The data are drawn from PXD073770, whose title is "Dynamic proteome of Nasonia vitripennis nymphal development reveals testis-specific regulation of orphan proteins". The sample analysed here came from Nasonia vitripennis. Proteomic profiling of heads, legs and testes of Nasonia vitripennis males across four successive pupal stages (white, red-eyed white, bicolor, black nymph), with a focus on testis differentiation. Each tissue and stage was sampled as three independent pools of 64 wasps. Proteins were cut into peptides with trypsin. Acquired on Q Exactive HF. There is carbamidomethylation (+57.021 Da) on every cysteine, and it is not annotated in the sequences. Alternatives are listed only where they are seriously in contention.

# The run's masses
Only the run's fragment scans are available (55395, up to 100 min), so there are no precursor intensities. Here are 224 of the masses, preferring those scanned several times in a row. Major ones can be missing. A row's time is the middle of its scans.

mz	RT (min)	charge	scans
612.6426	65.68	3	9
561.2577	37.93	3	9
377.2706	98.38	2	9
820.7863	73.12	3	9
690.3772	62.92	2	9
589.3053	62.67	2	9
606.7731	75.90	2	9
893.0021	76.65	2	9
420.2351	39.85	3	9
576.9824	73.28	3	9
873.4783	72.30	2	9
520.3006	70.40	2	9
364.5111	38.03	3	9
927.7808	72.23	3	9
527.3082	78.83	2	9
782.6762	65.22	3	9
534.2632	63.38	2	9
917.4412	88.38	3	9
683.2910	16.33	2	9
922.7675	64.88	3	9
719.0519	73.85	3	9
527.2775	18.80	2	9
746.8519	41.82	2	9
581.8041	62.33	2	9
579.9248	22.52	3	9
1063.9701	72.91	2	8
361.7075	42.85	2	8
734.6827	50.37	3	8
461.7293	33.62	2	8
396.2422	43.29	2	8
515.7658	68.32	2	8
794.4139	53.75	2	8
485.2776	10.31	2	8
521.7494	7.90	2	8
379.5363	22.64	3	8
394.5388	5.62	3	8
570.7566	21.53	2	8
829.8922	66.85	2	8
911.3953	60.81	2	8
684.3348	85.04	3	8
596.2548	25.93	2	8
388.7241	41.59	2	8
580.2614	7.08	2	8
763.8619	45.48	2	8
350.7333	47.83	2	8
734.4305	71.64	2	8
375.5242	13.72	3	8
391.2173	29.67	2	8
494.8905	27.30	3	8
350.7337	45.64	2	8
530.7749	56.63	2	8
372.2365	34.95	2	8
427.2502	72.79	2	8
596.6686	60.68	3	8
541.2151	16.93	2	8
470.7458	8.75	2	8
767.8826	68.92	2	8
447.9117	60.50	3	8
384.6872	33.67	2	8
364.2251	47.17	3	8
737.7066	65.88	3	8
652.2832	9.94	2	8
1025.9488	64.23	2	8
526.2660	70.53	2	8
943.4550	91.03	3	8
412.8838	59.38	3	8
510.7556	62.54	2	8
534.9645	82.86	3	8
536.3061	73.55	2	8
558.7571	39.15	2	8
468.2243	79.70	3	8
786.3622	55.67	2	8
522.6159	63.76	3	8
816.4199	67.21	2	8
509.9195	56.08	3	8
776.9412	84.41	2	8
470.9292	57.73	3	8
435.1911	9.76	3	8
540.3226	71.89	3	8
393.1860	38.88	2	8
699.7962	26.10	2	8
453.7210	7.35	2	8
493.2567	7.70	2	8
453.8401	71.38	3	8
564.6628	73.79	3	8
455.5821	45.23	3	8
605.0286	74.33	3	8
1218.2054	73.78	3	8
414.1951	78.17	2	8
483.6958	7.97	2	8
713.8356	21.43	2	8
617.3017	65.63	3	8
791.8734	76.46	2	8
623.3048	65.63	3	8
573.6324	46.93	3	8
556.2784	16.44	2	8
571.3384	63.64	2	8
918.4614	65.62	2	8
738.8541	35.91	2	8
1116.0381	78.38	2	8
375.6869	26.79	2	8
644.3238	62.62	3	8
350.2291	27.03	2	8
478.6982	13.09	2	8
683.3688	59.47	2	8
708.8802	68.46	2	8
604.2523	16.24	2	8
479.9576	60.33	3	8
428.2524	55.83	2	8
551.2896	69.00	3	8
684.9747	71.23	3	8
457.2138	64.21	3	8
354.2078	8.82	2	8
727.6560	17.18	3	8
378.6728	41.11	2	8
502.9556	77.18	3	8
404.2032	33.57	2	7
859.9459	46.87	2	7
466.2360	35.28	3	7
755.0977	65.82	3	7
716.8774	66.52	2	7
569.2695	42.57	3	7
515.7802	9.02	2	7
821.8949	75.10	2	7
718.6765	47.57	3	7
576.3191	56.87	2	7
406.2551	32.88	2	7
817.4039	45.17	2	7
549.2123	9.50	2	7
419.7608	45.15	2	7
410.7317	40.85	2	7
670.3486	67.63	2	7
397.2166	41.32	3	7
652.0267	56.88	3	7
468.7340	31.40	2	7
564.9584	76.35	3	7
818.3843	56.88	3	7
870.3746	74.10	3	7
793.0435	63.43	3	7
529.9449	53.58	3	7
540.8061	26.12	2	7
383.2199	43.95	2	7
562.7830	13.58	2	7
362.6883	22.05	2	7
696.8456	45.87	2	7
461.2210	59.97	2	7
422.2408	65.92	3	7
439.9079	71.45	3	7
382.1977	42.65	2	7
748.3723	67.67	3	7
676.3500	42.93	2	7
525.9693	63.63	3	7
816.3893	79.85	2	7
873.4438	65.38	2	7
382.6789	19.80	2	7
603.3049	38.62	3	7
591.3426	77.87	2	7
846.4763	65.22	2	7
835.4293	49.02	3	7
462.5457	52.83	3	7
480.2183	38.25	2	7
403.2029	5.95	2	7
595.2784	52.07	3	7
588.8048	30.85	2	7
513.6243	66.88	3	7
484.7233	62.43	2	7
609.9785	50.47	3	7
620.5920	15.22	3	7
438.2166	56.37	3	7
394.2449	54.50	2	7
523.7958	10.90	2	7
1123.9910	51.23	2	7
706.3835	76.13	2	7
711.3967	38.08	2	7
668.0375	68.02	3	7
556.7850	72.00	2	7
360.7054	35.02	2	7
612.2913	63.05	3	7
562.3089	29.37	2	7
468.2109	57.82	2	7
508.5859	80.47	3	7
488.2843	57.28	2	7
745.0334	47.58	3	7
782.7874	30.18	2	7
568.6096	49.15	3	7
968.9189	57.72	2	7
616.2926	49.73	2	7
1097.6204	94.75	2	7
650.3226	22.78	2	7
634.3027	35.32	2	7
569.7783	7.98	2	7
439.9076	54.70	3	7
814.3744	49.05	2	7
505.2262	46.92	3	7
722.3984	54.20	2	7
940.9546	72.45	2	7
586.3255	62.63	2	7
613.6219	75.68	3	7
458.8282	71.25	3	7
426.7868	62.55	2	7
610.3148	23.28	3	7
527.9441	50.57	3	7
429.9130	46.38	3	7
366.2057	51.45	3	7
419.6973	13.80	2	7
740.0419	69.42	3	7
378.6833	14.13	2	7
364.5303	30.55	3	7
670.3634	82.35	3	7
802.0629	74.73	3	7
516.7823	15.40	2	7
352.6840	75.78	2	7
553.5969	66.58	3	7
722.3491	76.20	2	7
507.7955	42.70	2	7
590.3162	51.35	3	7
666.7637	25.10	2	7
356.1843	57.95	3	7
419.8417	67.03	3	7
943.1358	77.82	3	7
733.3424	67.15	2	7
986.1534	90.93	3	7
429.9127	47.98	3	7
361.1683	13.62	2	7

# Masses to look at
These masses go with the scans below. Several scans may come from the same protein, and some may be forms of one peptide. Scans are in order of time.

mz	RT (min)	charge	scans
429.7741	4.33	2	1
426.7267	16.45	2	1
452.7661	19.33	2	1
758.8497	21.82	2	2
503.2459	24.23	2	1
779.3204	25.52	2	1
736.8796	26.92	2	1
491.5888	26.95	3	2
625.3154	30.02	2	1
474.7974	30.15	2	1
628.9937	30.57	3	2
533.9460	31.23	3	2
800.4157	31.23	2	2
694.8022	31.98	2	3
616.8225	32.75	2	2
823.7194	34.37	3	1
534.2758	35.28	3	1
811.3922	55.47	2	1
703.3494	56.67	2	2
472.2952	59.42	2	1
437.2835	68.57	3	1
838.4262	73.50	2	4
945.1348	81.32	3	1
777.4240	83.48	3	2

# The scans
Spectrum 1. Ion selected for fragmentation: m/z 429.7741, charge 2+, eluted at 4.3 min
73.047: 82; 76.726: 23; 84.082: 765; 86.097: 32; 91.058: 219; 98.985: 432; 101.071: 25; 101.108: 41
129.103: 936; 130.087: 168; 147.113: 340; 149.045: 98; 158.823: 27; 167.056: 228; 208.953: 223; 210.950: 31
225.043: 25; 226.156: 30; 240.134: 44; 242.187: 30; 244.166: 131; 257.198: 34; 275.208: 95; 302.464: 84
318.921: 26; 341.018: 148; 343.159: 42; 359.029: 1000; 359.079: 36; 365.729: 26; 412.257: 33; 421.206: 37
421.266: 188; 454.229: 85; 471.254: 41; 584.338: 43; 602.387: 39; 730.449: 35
Annotation: y1 (147.113); y2 (275.208); y5 (602.387); y6 (730.449); y6++ (365.729); b4 (471.254); b5 (584.338); y1-H2O (129.103); y1-NH3 (130.087); y2-H2O (257.198); b2-NH3 (240.134); b4-NH3 (454.229); a1 (101.108); precursor-NH3++ (421.266); imm(K-NH3) (84.082); imm(L/I) (86.097); imm(Q) (101.071)
Best candidate: KQDVIKK (85%)
Source protein: Nuclear migration protein nudC (100114153, A0A7M7IMM4)

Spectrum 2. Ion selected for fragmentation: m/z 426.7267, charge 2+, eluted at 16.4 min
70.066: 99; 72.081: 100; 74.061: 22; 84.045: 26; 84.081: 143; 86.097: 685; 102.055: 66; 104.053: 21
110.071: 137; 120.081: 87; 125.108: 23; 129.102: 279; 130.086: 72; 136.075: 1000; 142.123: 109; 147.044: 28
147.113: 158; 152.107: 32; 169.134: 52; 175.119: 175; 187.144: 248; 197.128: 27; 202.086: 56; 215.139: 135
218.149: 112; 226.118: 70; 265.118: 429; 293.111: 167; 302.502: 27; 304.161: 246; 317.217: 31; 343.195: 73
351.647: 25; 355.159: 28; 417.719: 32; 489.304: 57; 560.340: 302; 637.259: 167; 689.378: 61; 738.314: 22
Annotation: y1 (147.113); y2 (218.149); y3 (317.217); y5 (489.304); y6 (560.340); y7 (689.378); b2 (293.111); y1-H2O (129.102); y1-NH3 (130.086); a2 (265.118); precursor-H2O++ (417.719); int(ATAV) (343.195); imm(V) (72.081); imm(T) (74.061); imm(E-H2O) (84.045); imm(K-NH3) (84.081); imm(E) (102.055); imm(Y) (136.075)
Best candidate: YEATAVAK (99%)
Source protein: Nuclear migration protein nudC (100114153, A0A7M7IMM4)

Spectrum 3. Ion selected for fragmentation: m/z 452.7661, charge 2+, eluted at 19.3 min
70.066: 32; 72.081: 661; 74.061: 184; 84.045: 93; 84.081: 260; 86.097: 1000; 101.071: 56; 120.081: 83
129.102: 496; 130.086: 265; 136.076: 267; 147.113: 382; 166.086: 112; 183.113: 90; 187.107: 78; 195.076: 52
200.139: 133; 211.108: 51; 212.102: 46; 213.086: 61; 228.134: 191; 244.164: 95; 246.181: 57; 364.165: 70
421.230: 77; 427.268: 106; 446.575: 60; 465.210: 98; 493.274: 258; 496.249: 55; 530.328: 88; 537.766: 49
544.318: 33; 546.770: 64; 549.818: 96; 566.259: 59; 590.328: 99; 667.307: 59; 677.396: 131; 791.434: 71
Annotation: y1 (147.113); y2 (244.164); y5 (530.328); y6 (677.396); y7 (791.434); b2 (228.134); y1-H2O (129.102); y1-NH3 (130.086); b2-NH3 (211.108); a2 (200.139); imm(P) (70.066); imm(K-NH3) (84.081); imm(L/I) (86.097); imm(F) (120.081)
Best candidate: INFSAKPK (99%)
Source protein: Nuclear migration protein nudC (100114153, A0A7M7IMM4)

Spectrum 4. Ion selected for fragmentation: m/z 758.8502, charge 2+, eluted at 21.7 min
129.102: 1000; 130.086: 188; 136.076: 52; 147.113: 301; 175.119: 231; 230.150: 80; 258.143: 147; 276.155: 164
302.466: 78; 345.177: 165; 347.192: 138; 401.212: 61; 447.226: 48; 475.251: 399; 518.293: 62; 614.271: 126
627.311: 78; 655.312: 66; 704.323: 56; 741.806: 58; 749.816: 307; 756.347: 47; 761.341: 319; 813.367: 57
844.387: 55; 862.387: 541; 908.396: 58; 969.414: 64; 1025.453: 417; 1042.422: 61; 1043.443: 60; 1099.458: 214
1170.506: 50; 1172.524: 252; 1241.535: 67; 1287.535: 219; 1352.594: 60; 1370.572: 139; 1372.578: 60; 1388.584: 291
Annotation: y1 (147.113); y2 (276.155); y3 (347.192); y5 (475.251); y8 (704.323); y9 (761.341); y10 (862.387); y11 (1025.453); y12 (1172.524); y13 (1287.535); y14 (1388.584); b2 (230.150); b3 (345.177); b5 (655.312); b6 (756.347); b7 (813.367); b11 (1099.458); b12 (1170.506); b13 (1241.535); b14 (1370.572); y1-H2O (129.102); y1-NH3 (130.086); y2-H2O (258.143); y10-H2O (844.387); b14-H2O (1352.594); a5 (627.311); imm(Y) (136.076)
Best candidate: KTDFYTGGGDGAAEK (99%)
Source protein: Nuclear migration protein nudC (100114153, A0A7M7IMM4)

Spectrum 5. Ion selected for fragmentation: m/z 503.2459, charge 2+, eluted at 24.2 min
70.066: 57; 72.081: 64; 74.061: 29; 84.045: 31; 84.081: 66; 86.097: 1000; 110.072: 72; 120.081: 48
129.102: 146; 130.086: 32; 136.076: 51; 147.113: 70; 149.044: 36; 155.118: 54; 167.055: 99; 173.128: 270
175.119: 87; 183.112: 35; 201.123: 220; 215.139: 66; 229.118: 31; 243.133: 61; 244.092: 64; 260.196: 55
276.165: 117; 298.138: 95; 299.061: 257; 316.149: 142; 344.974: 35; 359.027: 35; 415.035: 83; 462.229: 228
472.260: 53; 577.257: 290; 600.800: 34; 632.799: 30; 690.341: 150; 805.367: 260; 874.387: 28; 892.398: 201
Annotation: y1 (175.119); y2 (276.165); y4 (462.229); y5 (577.257); y6 (690.341); y7 (805.367); y8 (892.398); b2 (201.123); b3 (316.149); y8-H2O (874.387); b2-H2O (183.112); b3-H2O (298.138); a2 (173.128); int(DL) (229.118); imm(T) (74.061); imm(E-H2O) (84.045); imm(L/I) (86.097)
Best candidate: LSDLDGETR (99%)
Source protein: Nuclear migration protein nudC (100114153, A0A7M7IMM4)

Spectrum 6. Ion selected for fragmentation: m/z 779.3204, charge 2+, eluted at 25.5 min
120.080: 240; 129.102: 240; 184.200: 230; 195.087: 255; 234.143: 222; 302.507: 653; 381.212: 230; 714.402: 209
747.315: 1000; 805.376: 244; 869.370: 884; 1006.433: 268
Annotation: y2 (234.143); y3 (381.212); y7 (869.370); y8 (1006.433); y1-H2O (129.102); y7-CH4SO (805.376); imm(F) (120.080)
Best candidate: FM(ox)EQHPEM(ox)DFSK (90%)
Source protein: Nuclear migration protein nudC (100114153, A0A7M7IMM4)

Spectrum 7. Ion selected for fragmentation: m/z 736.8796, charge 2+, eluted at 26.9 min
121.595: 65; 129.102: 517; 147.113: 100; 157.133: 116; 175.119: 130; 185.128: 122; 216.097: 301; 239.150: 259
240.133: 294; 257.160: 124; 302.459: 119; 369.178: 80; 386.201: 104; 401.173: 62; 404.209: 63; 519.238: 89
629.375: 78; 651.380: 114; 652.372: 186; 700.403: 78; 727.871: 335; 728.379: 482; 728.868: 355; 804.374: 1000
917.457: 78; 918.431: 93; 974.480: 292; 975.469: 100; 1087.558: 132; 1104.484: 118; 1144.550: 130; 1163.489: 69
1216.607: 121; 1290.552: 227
Annotation: y1 (147.113); y3 (404.209); y4 (519.238); y7 (804.374); y8 (917.457); y9 (974.480); y10 (1087.558); y11 (1216.607); b2 (257.160); b3 (386.201); y1-H2O (129.102); b2-H2O (239.150); b2-NH3 (240.133); b3-NH3 (369.178); b6-H2O (651.380); b6-NH3 (652.372); precursor-H2O++ (727.871); precursor-NH3++ (728.379)
Best candidate: QKELGLPTSDEQK (90%)
Source protein: Nuclear migration protein nudC (100114153, A0A7M7IMM4)

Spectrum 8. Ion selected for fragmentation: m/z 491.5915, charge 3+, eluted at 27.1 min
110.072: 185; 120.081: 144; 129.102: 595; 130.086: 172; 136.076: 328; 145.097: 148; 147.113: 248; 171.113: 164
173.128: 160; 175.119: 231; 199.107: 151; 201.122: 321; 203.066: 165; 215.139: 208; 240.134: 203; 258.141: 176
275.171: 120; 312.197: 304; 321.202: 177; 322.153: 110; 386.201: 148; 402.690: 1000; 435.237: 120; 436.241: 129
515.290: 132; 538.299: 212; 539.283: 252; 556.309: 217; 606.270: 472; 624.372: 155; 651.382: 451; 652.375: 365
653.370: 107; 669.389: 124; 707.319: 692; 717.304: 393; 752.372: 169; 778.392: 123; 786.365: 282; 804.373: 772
Same neutral mass as scan 7, at another charge and at about the same time. Shared peaks include that scan's b3, y1 and y7.
Annotation: y1 (147.113); y2 (275.171); y5 (606.270); y6 (707.319); y7 (804.373); y7++ (402.690); b3 (386.201); b5 (556.309); b6 (669.389); y1-H2O (129.102); y1-NH3 (130.086); y2-NH3 (258.141); y7-H2O (786.365); b2-NH3 (240.134); b2-H2O++ (120.081); b5-H2O (538.299); b5-NH3 (539.283); b6-H2O (651.382); int(LG) (171.113); int(PT) (199.107); int(SD) (203.066)
Best candidate: QKELGLPTSDEQK (99%)
Source protein: Nuclear migration protein nudC (100114153, A0A7M7IMM4)

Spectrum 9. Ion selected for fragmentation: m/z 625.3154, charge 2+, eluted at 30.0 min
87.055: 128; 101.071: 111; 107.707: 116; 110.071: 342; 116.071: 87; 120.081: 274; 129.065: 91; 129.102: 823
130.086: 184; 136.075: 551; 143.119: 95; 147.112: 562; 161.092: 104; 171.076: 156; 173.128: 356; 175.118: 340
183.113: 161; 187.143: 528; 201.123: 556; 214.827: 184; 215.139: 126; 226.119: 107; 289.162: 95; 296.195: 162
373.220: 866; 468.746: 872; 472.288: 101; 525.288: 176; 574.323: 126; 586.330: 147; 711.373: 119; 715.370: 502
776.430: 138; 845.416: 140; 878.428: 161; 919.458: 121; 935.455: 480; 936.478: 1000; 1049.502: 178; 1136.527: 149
Annotation: y1 (175.118); y3 (373.220); y4 (472.288); y5 (586.330); y6 (715.370); y7 (878.428); y8 (935.455); y9 (1049.502); y10 (1136.527); b2 (201.123); b2-H2O (183.113); a2 (173.128); imm(N) (87.055); imm(Y) (136.075)
Best candidate: LSNGYENVPTR (99%)
Source protein: procollagen-lysine 5-dioxygenase (A0A7M7INL5)

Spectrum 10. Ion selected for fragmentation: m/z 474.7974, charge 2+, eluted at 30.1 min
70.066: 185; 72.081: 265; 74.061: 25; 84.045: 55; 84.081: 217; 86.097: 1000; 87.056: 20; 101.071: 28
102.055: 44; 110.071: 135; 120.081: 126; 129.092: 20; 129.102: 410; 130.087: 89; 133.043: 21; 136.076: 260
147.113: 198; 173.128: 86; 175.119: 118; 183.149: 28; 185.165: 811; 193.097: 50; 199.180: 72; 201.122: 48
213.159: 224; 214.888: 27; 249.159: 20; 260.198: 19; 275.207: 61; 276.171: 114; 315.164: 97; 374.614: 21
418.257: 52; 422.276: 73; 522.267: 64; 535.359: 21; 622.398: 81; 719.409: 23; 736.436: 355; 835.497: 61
Annotation: y1 (147.113); y2 (275.207); y3 (422.276); y4 (535.359); y5 (622.398); y6 (736.436); y7 (835.497); y7++ (418.257); b2 (213.159); y1-H2O (129.102); y1-NH3 (130.087); y6-NH3 (719.409); a2 (185.165); int(SI-CO) (173.128); int(SI) (201.122); int(FK) (276.171); int(NSI) (315.164); imm(V) (72.081); imm(K-NH3) (84.081); imm(L/I) (86.097); imm(N) (87.056); imm(F) (120.081)
Best candidate: LVNSIFKK (99%)
Source protein: Nuclear migration protein nudC (100114153, A0A7M7IMM4)

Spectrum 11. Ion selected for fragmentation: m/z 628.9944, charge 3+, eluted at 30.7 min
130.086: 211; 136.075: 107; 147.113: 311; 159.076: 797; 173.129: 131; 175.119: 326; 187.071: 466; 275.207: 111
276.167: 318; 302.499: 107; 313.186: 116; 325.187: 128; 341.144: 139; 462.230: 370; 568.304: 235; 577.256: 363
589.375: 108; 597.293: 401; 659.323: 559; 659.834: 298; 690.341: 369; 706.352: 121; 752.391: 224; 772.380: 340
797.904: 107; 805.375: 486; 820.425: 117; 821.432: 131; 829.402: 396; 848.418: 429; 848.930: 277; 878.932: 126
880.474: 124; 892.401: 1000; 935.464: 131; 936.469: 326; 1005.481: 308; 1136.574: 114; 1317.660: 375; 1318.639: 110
Relative to scan 5, the neutral mass is about 879.48 Da heavier. The peaks in common include that scan's y1, y2, y4, y5, y6, y7 and y8.
Annotation: y1 (175.119); y2 (276.167); y4 (462.230); y5 (577.256); y6 (690.341); y7 (805.375); y8 (892.401); y9 (1005.481); y12 (1317.660); y14++ (772.380); y15++ (829.402); y16++ (878.932); b5 (568.304); b7 (752.391); b8 (880.474); b3-NH3 (325.187); int(GE-CO) (159.076); int(GE) (187.071); int(PSK) (313.186); int(NPE) (341.144)
Best candidate: KVNPEPSKLSDLDGETR (99%)
Source protein: Nuclear migration protein nudC (100114153, A0A7M7IMM4)

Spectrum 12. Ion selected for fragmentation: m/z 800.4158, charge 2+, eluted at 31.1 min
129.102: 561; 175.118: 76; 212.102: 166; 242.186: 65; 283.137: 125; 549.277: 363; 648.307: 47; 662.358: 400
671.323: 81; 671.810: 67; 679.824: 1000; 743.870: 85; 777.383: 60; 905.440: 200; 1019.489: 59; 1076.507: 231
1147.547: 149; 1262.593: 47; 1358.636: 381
Annotation: y1 (175.118); y4 (549.277); y5 (662.358); y6 (777.383); y8 (905.440); y9 (1019.489); y10 (1076.507); y11 (1147.547); y13 (1358.636); y13++ (679.824); y14++ (743.870); b2 (242.186); int(PN) (212.102); int(PNA) (283.137)
Best candidate: LKPNAGNGADLPNYR (99%)
Source protein: Nuclear migration protein nudC (100114153, A0A7M7IMM4)

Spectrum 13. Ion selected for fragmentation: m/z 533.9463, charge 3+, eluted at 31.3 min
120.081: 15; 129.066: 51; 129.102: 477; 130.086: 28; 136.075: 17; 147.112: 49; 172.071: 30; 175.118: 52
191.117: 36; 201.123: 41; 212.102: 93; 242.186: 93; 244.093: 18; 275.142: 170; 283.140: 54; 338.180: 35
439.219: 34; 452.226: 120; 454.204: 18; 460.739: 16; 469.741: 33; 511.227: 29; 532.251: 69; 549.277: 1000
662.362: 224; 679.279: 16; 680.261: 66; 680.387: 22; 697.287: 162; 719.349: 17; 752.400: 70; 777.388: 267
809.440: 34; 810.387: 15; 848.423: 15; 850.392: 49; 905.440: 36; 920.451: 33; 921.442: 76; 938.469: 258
Same neutral mass as scan 12, in a different charge state and at about the same time. Shared peaks include that scan's b2, y1, y4, y5, y6 and y8.
Annotation: y1 (175.118); y2 (338.180); y3 (452.226); y4 (549.277); y4++ (275.142); y5 (662.362); y6 (777.388); y7 (848.423); y8 (905.440); b2 (242.186); b8 (752.400); b10 (938.469); b10++ (469.741); y4-NH3 (532.251); b10-H2O (920.451); b10-NH3 (921.442); b10-H2O++ (460.739); int(AG) (129.066); int(GN) (172.071); int(PN) (212.102); int(GAD) (244.093); int(PNA) (283.140); int(PNAGN) (454.204); int(PNAGNG) (511.227); imm(Y) (136.075)
Best candidate: LKPNAGNGADLPNYR (98%)
Source protein: Nuclear migration protein nudC (100114153, A0A7M7IMM4)

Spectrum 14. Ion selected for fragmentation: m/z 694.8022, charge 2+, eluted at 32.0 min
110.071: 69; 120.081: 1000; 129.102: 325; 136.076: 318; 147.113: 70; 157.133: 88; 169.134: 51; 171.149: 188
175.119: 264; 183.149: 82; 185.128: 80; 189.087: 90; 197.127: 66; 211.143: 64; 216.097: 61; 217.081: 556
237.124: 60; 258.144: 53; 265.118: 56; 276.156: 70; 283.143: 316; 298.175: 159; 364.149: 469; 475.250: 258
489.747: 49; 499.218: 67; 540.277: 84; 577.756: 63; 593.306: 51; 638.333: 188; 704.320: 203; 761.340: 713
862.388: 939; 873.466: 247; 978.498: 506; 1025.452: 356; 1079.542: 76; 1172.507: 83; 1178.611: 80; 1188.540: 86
Relative to scan 4, the neutral mass is about 128.10 Da lighter. Shared peaks include scan 4's y1, y2, y5, y8, y9, y10 and y11. Shifted by that mass: scan 4's b3 to 217.081 (b2 here).
Annotation: y1 (147.113); y2 (276.156); y5 (475.250); y8 (704.320); y9 (761.340); y10 (862.388); y11 (1025.452); b2 (217.081); b3 (364.149); y1-H2O (129.102); y2-H2O (258.144); y12-H2O++ (577.756); a2 (189.087); int(TGG) (216.097); int(YT-CO) (237.124); int(YT) (265.118); imm(F) (120.081); imm(Y) (136.076)
Best candidate: TDFYTGGGDGAAEK (99%)
Source protein: Nuclear migration protein nudC (100114153, A0A7M7IMM4)

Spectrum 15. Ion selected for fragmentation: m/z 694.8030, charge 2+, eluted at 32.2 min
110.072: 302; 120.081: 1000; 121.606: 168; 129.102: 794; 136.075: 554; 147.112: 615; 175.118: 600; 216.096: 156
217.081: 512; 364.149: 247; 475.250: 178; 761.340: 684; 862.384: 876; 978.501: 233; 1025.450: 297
Same precursor as scan 14 and at about the same time. Recurring here: that scan's b2, b3, y1, y5, y9, y10 and y11.
Annotation: y1 (147.112); y5 (475.250); y9 (761.340); y10 (862.384); y11 (1025.450); b2 (217.081); b3 (364.149); y1-H2O (129.102); int(TGG) (216.096); imm(F) (120.081); imm(Y) (136.075)
Best candidate: TDFYTGGGDGAAEK (90%)
Source protein: Nuclear migration protein nudC (100114153, A0A7M7IMM4)

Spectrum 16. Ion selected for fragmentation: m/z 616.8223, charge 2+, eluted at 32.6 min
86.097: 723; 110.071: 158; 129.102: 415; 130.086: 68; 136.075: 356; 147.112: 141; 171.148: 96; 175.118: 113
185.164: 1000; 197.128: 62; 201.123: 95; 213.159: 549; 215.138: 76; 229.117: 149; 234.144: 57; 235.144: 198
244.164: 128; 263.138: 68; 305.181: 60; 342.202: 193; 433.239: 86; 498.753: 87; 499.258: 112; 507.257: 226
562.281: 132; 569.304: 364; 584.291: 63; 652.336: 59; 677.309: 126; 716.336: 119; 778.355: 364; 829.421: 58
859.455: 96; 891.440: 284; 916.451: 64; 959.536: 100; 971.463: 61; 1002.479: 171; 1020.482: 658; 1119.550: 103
Annotation: y1 (147.112); y2 (234.144); y3 (305.181); y4 (433.239); y5 (562.281); y6 (677.309); y7 (778.355); y8 (891.440); y9 (1020.482); y10 (1119.550); b2 (213.159); b3 (342.202); y1-H2O (129.102); y1-NH3 (130.086); y9-H2O (1002.479); a2 (185.164); int(LT-H2O) (197.128); int(VE-CO) (201.123); int(LT) (215.138); int(VE) (229.117); imm(L/I) (86.097)
Best candidate: IVELTDEQASK (99%)
Source protein: Nuclear migration protein nudC (100114153, A0A7M7IMM4)

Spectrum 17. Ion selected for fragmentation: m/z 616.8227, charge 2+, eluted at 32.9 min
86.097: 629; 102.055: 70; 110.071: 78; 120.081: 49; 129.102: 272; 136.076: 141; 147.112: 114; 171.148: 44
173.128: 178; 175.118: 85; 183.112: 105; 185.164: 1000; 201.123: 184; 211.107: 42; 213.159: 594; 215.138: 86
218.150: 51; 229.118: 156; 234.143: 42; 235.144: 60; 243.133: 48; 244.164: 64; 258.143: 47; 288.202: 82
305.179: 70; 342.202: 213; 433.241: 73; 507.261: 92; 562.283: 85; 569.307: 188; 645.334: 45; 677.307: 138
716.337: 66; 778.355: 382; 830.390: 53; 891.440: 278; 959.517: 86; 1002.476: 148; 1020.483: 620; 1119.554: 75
Same precursor as scan 16 and at about the same time. The peaks in common include scan 16's y3, y4, y5, y6, y7, y8, y9 and y10.
Annotation: y1 (147.112); y2 (234.143); y3 (305.179); y4 (433.241); y5 (562.283); y6 (677.307); y7 (778.355); y8 (891.440); y9 (1020.483); y10 (1119.554); b2 (213.159); b3 (342.202); y1-H2O (129.102); y9-H2O (1002.476); a2 (185.164); int(VE-CO) (201.123); int(VE-H2O) (211.107); int(LT) (215.138); int(VE) (229.118); int(EL) (243.133); imm(L/I) (86.097); imm(E) (102.055)
Best candidate: IVELTDEQASK (99%)
Source protein: Nuclear migration protein nudC (100114153, A0A7M7IMM4)

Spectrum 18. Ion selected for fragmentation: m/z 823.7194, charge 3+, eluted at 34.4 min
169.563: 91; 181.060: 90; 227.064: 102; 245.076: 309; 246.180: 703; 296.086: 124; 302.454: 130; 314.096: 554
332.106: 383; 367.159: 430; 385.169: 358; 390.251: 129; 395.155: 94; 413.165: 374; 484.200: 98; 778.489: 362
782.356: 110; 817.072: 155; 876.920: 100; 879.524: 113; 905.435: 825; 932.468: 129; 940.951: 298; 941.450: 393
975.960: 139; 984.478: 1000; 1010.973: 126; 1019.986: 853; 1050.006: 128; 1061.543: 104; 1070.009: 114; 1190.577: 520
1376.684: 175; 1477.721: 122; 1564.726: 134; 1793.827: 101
Annotation: y2 (246.180); y9 (1061.543); y10 (1190.577); y12 (1376.684); y13 (1477.721); y16++ (876.920); y17++ (905.435); y18++ (940.951); y19++ (984.478); y20++ (1019.986); b2 (245.076); b3 (332.106); y19-NH3++ (975.960); y20-H2O++ (1010.973); b2-H2O (227.064); b3-H2O (314.096); b4-H2O (413.165); b5-H2O (484.200); y18++ isotope (941.450)
Best candidate: EDSVASAGTSSTSVEETNKVEDVK (99%)
Source protein: Nuclear migration protein nudC (100114153, A0A7M7IMM4)

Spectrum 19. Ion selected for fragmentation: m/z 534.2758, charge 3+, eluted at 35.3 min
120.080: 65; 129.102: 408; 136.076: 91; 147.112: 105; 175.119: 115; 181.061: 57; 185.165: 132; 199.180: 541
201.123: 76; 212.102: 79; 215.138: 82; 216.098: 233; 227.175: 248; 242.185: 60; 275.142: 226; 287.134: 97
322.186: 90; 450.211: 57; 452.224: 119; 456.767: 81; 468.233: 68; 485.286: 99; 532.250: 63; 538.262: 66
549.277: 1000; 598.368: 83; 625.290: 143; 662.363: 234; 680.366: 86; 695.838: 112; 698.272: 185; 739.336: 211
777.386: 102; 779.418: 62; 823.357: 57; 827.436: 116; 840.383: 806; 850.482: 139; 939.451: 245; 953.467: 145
Relative to scan 13, the neutral mass is about 0.99 Da heavier. Shared peaks include scan 13's b2, y1, y3, y4, y4++, y5 and y6. Shifted by that mass: scan 13's b10 to 939.451.
Annotation: y1 (175.119); y3 (452.224); y4 (549.277); y4++ (275.142); y5 (662.363); y6 (777.386); b2 (242.185); b10 (939.451); y4-NH3 (532.250); imm(Y) (136.076)
Best candidate: LKPNAGN(deam)GADLPNYR (70%) / LKPN(deam)AGNGADLPNYR (10%)
Localization is not certain.
Source protein: Nuclear migration protein nudC (100114153, A0A7M7IMM4)

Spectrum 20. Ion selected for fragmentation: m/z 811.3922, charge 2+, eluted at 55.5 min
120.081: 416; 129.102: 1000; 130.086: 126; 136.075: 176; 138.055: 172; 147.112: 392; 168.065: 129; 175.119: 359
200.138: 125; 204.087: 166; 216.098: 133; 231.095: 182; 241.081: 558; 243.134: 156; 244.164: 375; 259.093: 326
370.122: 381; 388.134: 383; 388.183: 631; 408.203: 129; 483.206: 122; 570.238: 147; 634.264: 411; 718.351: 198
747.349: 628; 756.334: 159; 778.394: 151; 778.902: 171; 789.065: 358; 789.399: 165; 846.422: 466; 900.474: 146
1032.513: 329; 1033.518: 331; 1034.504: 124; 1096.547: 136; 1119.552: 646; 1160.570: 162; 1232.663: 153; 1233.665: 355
Annotation: y1 (147.112); y5 (634.264); y6 (747.349); y7 (846.422); y9 (1032.513); y10 (1119.552); b2 (259.093); b3 (388.134); y1-H2O (129.102); y1-NH3 (130.086); b2-H2O (241.081); b3-H2O (370.122); b4-H2O (483.206); b5-H2O (570.238); b7-H2O (756.334); a2 (231.095); int(EL) (243.134); y9 isotope (1033.518)
Best candidate: EEELSSVVLNEDEK via the M+2 peak (99%)
Source protein: Nuclear migration protein nudC (100114153, A0A7M7IMM4)

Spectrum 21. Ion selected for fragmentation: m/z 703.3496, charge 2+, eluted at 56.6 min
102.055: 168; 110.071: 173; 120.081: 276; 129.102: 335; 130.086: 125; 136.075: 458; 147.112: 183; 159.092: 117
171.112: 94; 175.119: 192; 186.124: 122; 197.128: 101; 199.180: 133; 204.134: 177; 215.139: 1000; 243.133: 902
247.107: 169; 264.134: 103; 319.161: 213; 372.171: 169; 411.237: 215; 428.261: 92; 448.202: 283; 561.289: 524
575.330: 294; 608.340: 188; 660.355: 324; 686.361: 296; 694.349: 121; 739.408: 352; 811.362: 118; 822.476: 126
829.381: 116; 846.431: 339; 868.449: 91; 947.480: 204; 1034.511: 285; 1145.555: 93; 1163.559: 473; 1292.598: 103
Annotation: y1 (147.112); y2 (204.134); y3 (319.161); y4 (448.202); y5 (561.289); y6 (660.355); y7 (846.431); y8 (947.480); y9 (1034.511); y10 (1163.559); y11 (1292.598); b2 (243.133); b3 (372.171); y1-H2O (129.102); y1-NH3 (130.086); y2-H2O (186.124); y10-H2O (1145.555); a2 (215.139); imm(E) (102.055); imm(W) (159.092)
Best candidate: LEESTWVIEDGK (99%)
Source protein: Nuclear migration protein nudC (100114153, A0A7M7IMM4)

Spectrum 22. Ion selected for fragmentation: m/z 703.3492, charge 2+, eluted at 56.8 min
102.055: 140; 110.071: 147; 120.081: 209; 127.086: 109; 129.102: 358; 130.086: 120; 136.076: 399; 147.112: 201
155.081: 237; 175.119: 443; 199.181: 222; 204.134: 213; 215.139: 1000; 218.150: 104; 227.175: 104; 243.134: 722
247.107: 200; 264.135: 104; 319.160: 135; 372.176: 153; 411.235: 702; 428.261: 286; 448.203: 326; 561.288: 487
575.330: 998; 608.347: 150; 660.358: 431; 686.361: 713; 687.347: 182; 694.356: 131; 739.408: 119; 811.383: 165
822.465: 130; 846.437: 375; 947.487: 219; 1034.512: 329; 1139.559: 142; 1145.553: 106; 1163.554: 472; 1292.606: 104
Same precursor as scan 21 and at about the same time. The peaks in common include that scan's y4, y5, y6, y7, y8, y9, y10 and y11.
Annotation: y1 (147.112); y2 (204.134); y3 (319.160); y4 (448.203); y5 (561.288); y6 (660.358); y7 (846.437); y8 (947.487); y9 (1034.512); y10 (1163.554); y11 (1292.606); b2 (243.134); b3 (372.176); y1-H2O (129.102); y1-NH3 (130.086); y10-H2O (1145.553); a2 (215.139); imm(E) (102.055)
Best candidate: LEESTWVIEDGK (99%)
Source protein: Nuclear migration protein nudC (100114153, A0A7M7IMM4)

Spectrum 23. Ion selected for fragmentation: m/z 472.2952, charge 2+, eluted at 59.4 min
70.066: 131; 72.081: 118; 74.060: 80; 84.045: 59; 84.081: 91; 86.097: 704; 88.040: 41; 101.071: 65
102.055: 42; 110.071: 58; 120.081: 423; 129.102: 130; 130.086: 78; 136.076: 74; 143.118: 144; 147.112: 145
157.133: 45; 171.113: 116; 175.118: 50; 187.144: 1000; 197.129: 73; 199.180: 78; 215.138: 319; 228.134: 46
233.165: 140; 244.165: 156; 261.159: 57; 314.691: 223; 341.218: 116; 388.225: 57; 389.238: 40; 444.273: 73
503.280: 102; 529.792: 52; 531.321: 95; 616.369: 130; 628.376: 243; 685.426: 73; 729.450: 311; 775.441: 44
Annotation: y1 (147.112); y3 (389.238); y4 (503.280); y5 (616.369); y6 (729.450); b2 (215.138); y1-H2O (129.102); y1-NH3 (130.086); b2-H2O (197.129); a1 (74.060); a2 (187.144); int(IN) (228.134); int(LIN) (341.218); imm(E-H2O) (84.045); imm(K-NH3) (84.081); imm(L/I) (86.097); imm(E) (102.055)
Best candidate: TLLINLEK (99%)
Source protein: Nuclear migration protein nudC (100114153, A0A7M7IMM4)

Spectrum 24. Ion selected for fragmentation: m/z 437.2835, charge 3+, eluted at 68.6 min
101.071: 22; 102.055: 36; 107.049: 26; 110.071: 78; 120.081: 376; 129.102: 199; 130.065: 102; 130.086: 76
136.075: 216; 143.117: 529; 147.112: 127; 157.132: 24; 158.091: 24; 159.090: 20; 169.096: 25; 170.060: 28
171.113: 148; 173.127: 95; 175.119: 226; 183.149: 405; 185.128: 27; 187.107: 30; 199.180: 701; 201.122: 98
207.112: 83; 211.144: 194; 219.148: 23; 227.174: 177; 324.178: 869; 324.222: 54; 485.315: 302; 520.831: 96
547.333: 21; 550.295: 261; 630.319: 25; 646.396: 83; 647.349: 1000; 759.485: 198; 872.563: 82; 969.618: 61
Annotation: y1 (147.112); y4 (547.333); y5 (646.396); y6 (759.485); y7 (872.563); y8 (969.618); y8++ (485.315); y9++ (520.831); b2 (171.113); y1-H2O (129.102); y1-NH3 (130.086); a2 (143.117); imm(F) (120.081)
Best candidate: GIVAPLLVRPFK (99%)
Source protein: procollagen-lysine 5-dioxygenase (A0A7M7INL5)

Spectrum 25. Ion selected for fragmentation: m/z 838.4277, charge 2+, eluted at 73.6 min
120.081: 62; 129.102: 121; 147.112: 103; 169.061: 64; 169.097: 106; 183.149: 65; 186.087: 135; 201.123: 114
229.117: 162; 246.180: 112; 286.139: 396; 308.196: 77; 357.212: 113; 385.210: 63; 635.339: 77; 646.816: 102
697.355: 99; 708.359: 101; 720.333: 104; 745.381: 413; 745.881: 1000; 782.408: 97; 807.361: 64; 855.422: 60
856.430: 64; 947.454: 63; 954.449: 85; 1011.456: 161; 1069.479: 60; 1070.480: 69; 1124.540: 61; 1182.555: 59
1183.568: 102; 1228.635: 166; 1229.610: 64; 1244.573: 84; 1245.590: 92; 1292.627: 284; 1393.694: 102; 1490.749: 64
Annotation: y1 (147.112); y2 (246.180); y5 (635.339); y6 (782.408); y8 (954.449); y9 (1069.479); y10 (1182.555); y13++ (745.381); b2 (186.087); y1-H2O (129.102); y3-H2O (357.212); b2-NH3 (169.061); int(IDG) (286.139); int(PPI) (308.196); imm(F) (120.081); y13++ isotope (745.881); y9 isotope (1070.480); y10 isotope (1183.568)
Best candidate: GQPPIIDGDFPYEVK via the M+1 peak (99%)
Source protein: Nuclear migration protein nudC (100114153, A0A7M7IMM4)

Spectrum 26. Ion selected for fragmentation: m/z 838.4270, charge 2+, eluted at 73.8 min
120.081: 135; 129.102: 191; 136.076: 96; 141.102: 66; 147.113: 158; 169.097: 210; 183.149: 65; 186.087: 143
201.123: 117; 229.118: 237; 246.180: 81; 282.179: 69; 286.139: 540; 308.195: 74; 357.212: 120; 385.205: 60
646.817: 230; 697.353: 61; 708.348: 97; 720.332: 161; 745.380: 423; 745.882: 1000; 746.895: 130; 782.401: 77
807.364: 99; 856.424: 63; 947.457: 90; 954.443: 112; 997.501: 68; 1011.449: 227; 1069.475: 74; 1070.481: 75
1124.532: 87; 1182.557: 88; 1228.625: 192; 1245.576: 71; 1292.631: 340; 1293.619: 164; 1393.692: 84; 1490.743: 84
Annotation: y1 (147.113); y2 (246.180); y6 (782.401); y8 (954.443); y9 (1069.475); y10 (1182.557); y13++ (745.380); b2 (186.087); y1-H2O (129.102); y3-H2O (357.212); int(IDG) (286.139); int(PPI) (308.195); imm(F) (120.081); imm(Y) (136.076); y13++ isotope (745.882); y9 isotope (1070.481)
Best candidate: GQPPIIDGDFPYEVK via the M+1 peak (99%)
Source protein: Nuclear migration protein nudC (100114153, A0A7M7IMM4)

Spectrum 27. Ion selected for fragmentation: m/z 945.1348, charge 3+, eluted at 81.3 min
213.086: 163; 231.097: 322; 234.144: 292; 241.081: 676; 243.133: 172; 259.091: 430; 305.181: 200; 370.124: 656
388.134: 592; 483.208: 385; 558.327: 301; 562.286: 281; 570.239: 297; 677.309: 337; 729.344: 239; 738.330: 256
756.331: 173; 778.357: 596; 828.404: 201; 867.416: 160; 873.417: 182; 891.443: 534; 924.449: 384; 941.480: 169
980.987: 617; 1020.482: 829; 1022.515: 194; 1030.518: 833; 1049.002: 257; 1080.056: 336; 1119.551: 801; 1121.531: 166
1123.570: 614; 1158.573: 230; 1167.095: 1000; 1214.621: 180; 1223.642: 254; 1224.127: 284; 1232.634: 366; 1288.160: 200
Against scan 17, the neutral mass is about 1600.75 Da heavier. Shared peaks include scan 17's y2, y3, y5, y6, y7, y8, y9 and y10.
Annotation: y2 (234.144); y3 (305.181); y5 (562.286); y6 (677.309); y7 (778.357); y8 (891.443); y9 (1020.482); y10 (1119.551); y11 (1232.634); y15++ (867.416); y16++ (924.449); y17++ (980.987); y18++ (1030.518); y19++ (1080.056); y20++ (1123.570); y21++ (1167.095); y23++ (1288.160); b2 (259.091); b3 (388.134); b8 (873.417); y11-H2O (1214.621); y21-NH3++ (1158.573); b2-H2O (241.081); b3-H2O (370.124); b4-H2O (483.208); b5-H2O (570.239); a2 (231.097); int(EL) (243.133)
Best candidate: EEELSSVVLNEDEKIVELTDEQASK (99%)
Source protein: Nuclear migration protein nudC (100114153, A0A7M7IMM4)

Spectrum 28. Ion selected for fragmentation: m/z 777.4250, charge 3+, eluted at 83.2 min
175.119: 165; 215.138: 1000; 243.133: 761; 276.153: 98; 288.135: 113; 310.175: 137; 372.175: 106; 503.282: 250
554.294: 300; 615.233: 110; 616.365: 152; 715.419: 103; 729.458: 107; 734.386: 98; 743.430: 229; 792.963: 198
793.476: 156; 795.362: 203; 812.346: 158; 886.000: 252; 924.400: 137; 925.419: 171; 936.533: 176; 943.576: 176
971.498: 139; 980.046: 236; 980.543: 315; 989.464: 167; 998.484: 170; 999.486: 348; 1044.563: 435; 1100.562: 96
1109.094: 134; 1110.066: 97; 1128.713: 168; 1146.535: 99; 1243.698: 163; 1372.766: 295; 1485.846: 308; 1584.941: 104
Relative to scan 21, this peptide measures about 924.57 Da heavier. Recurring here: that scan's b2 and b3. Shifted by that mass: scan 21's y2 to 1128.713 (y10 here), y4 to 1372.766 (y12 here), y5 to 1485.846 (y13 here), y6 to 1584.941 (y14 here).
Annotation: y2 (276.153); y4 (503.282); y5 (616.365); y6 (729.458); y8 (943.576); y10 (1128.713); y12 (1372.766); y13 (1485.846); y13++ (743.430); y14 (1584.941); y14++ (792.963); y15++ (886.000); y16++ (936.533); y17++ (980.046); y18++ (1044.563); y19++ (1109.094); b2 (243.133); b3 (372.175); b17++ (971.498); y19-NH3++ (1100.562); a2 (215.138); int(TW) (288.135); y17++ isotope (980.543)
Best candidate: LEESTWVIEDGKTLLINLEK (99%)
Source protein: Nuclear migration protein nudC (100114153, A0A7M7IMM4)

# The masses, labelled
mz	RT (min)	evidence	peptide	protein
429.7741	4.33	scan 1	KQDVIKK	Nuclear migration protein nudC (A0A7M7IMM4)
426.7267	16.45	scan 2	YEATAVAK	Nuclear migration protein nudC (A0A7M7IMM4)
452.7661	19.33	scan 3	INFSAKPK	Nuclear migration protein nudC (A0A7M7IMM4)
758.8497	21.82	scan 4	KTDFYTGGGDGAAEK	Nuclear migration protein nudC (A0A7M7IMM4)
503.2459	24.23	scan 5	LSDLDGETR	Nuclear migration protein nudC (A0A7M7IMM4)
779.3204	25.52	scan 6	FM(ox)EQHPEM(ox)DFSK	Nuclear migration protein nudC (A0A7M7IMM4)
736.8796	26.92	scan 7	QKELGLPTSDEQK	Nuclear migration protein nudC (A0A7M7IMM4)
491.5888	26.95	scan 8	QKELGLPTSDEQK	Nuclear migration protein nudC (A0A7M7IMM4)
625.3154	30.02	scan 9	LSNGYENVPTR	procollagen-lysine 5-dioxygenase (A0A7M7INL5)
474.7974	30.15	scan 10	LVNSIFKK	Nuclear migration protein nudC (A0A7M7IMM4)
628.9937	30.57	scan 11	KVNPEPSKLSDLDGETR	Nuclear migration protein nudC (A0A7M7IMM4)
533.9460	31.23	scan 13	LKPNAGNGADLPNYR	Nuclear migration protein nudC (A0A7M7IMM4)
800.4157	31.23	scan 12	LKPNAGNGADLPNYR	Nuclear migration protein nudC (A0A7M7IMM4)
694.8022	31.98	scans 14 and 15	TDFYTGGGDGAAEK	Nuclear migration protein nudC (A0A7M7IMM4)
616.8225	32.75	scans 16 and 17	IVELTDEQASK	Nuclear migration protein nudC (A0A7M7IMM4)
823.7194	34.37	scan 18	EDSVASAGTSSTSVEETNKVEDVK	Nuclear migration protein nudC (A0A7M7IMM4)
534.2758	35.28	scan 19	LKPNAGN(deam)GADLPNYR (site uncertain)	Nuclear migration protein nudC (A0A7M7IMM4)
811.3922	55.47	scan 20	EEELSSVVLNEDEK via the M+2 peak	Nuclear migration protein nudC (A0A7M7IMM4)
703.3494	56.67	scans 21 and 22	LEESTWVIEDGK	Nuclear migration protein nudC (A0A7M7IMM4)
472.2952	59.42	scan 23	TLLINLEK	Nuclear migration protein nudC (A0A7M7IMM4)
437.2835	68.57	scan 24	GIVAPLLVRPFK	procollagen-lysine 5-dioxygenase (A0A7M7INL5)
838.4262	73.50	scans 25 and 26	GQPPIIDGDFPYEVK via the M+1 peak	Nuclear migration protein nudC (A0A7M7IMM4)
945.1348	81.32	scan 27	EEELSSVVLNEDEKIVELTDEQASK	Nuclear migration protein nudC (A0A7M7IMM4)
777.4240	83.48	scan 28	LEESTWVIEDGKTLLINLEK	Nuclear migration protein nudC (A0A7M7IMM4)

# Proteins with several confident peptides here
- Scans 1, 2, 3, 4, 5, 6, 7, 8, 10, 11, 12, 13, 14, 15, 16, 17, 18, 19, 20, 21, 22, 23, 25, 26, 27 and 28: 19 peptides of Nuclear migration protein nudC (100114153, A0A7M7IMM4). These scans cover residues 37-67, 92-116, 129-152, 165-179, 195-202, 219-253, 274-290 and 302-333 of its 337 residues.
- Scans 9 and 24: 2 peptides of procollagen-lysine 5-dioxygenase (A0A7M7INL5). These scans cover residues 465-476 and 652-662 of its 791 residues.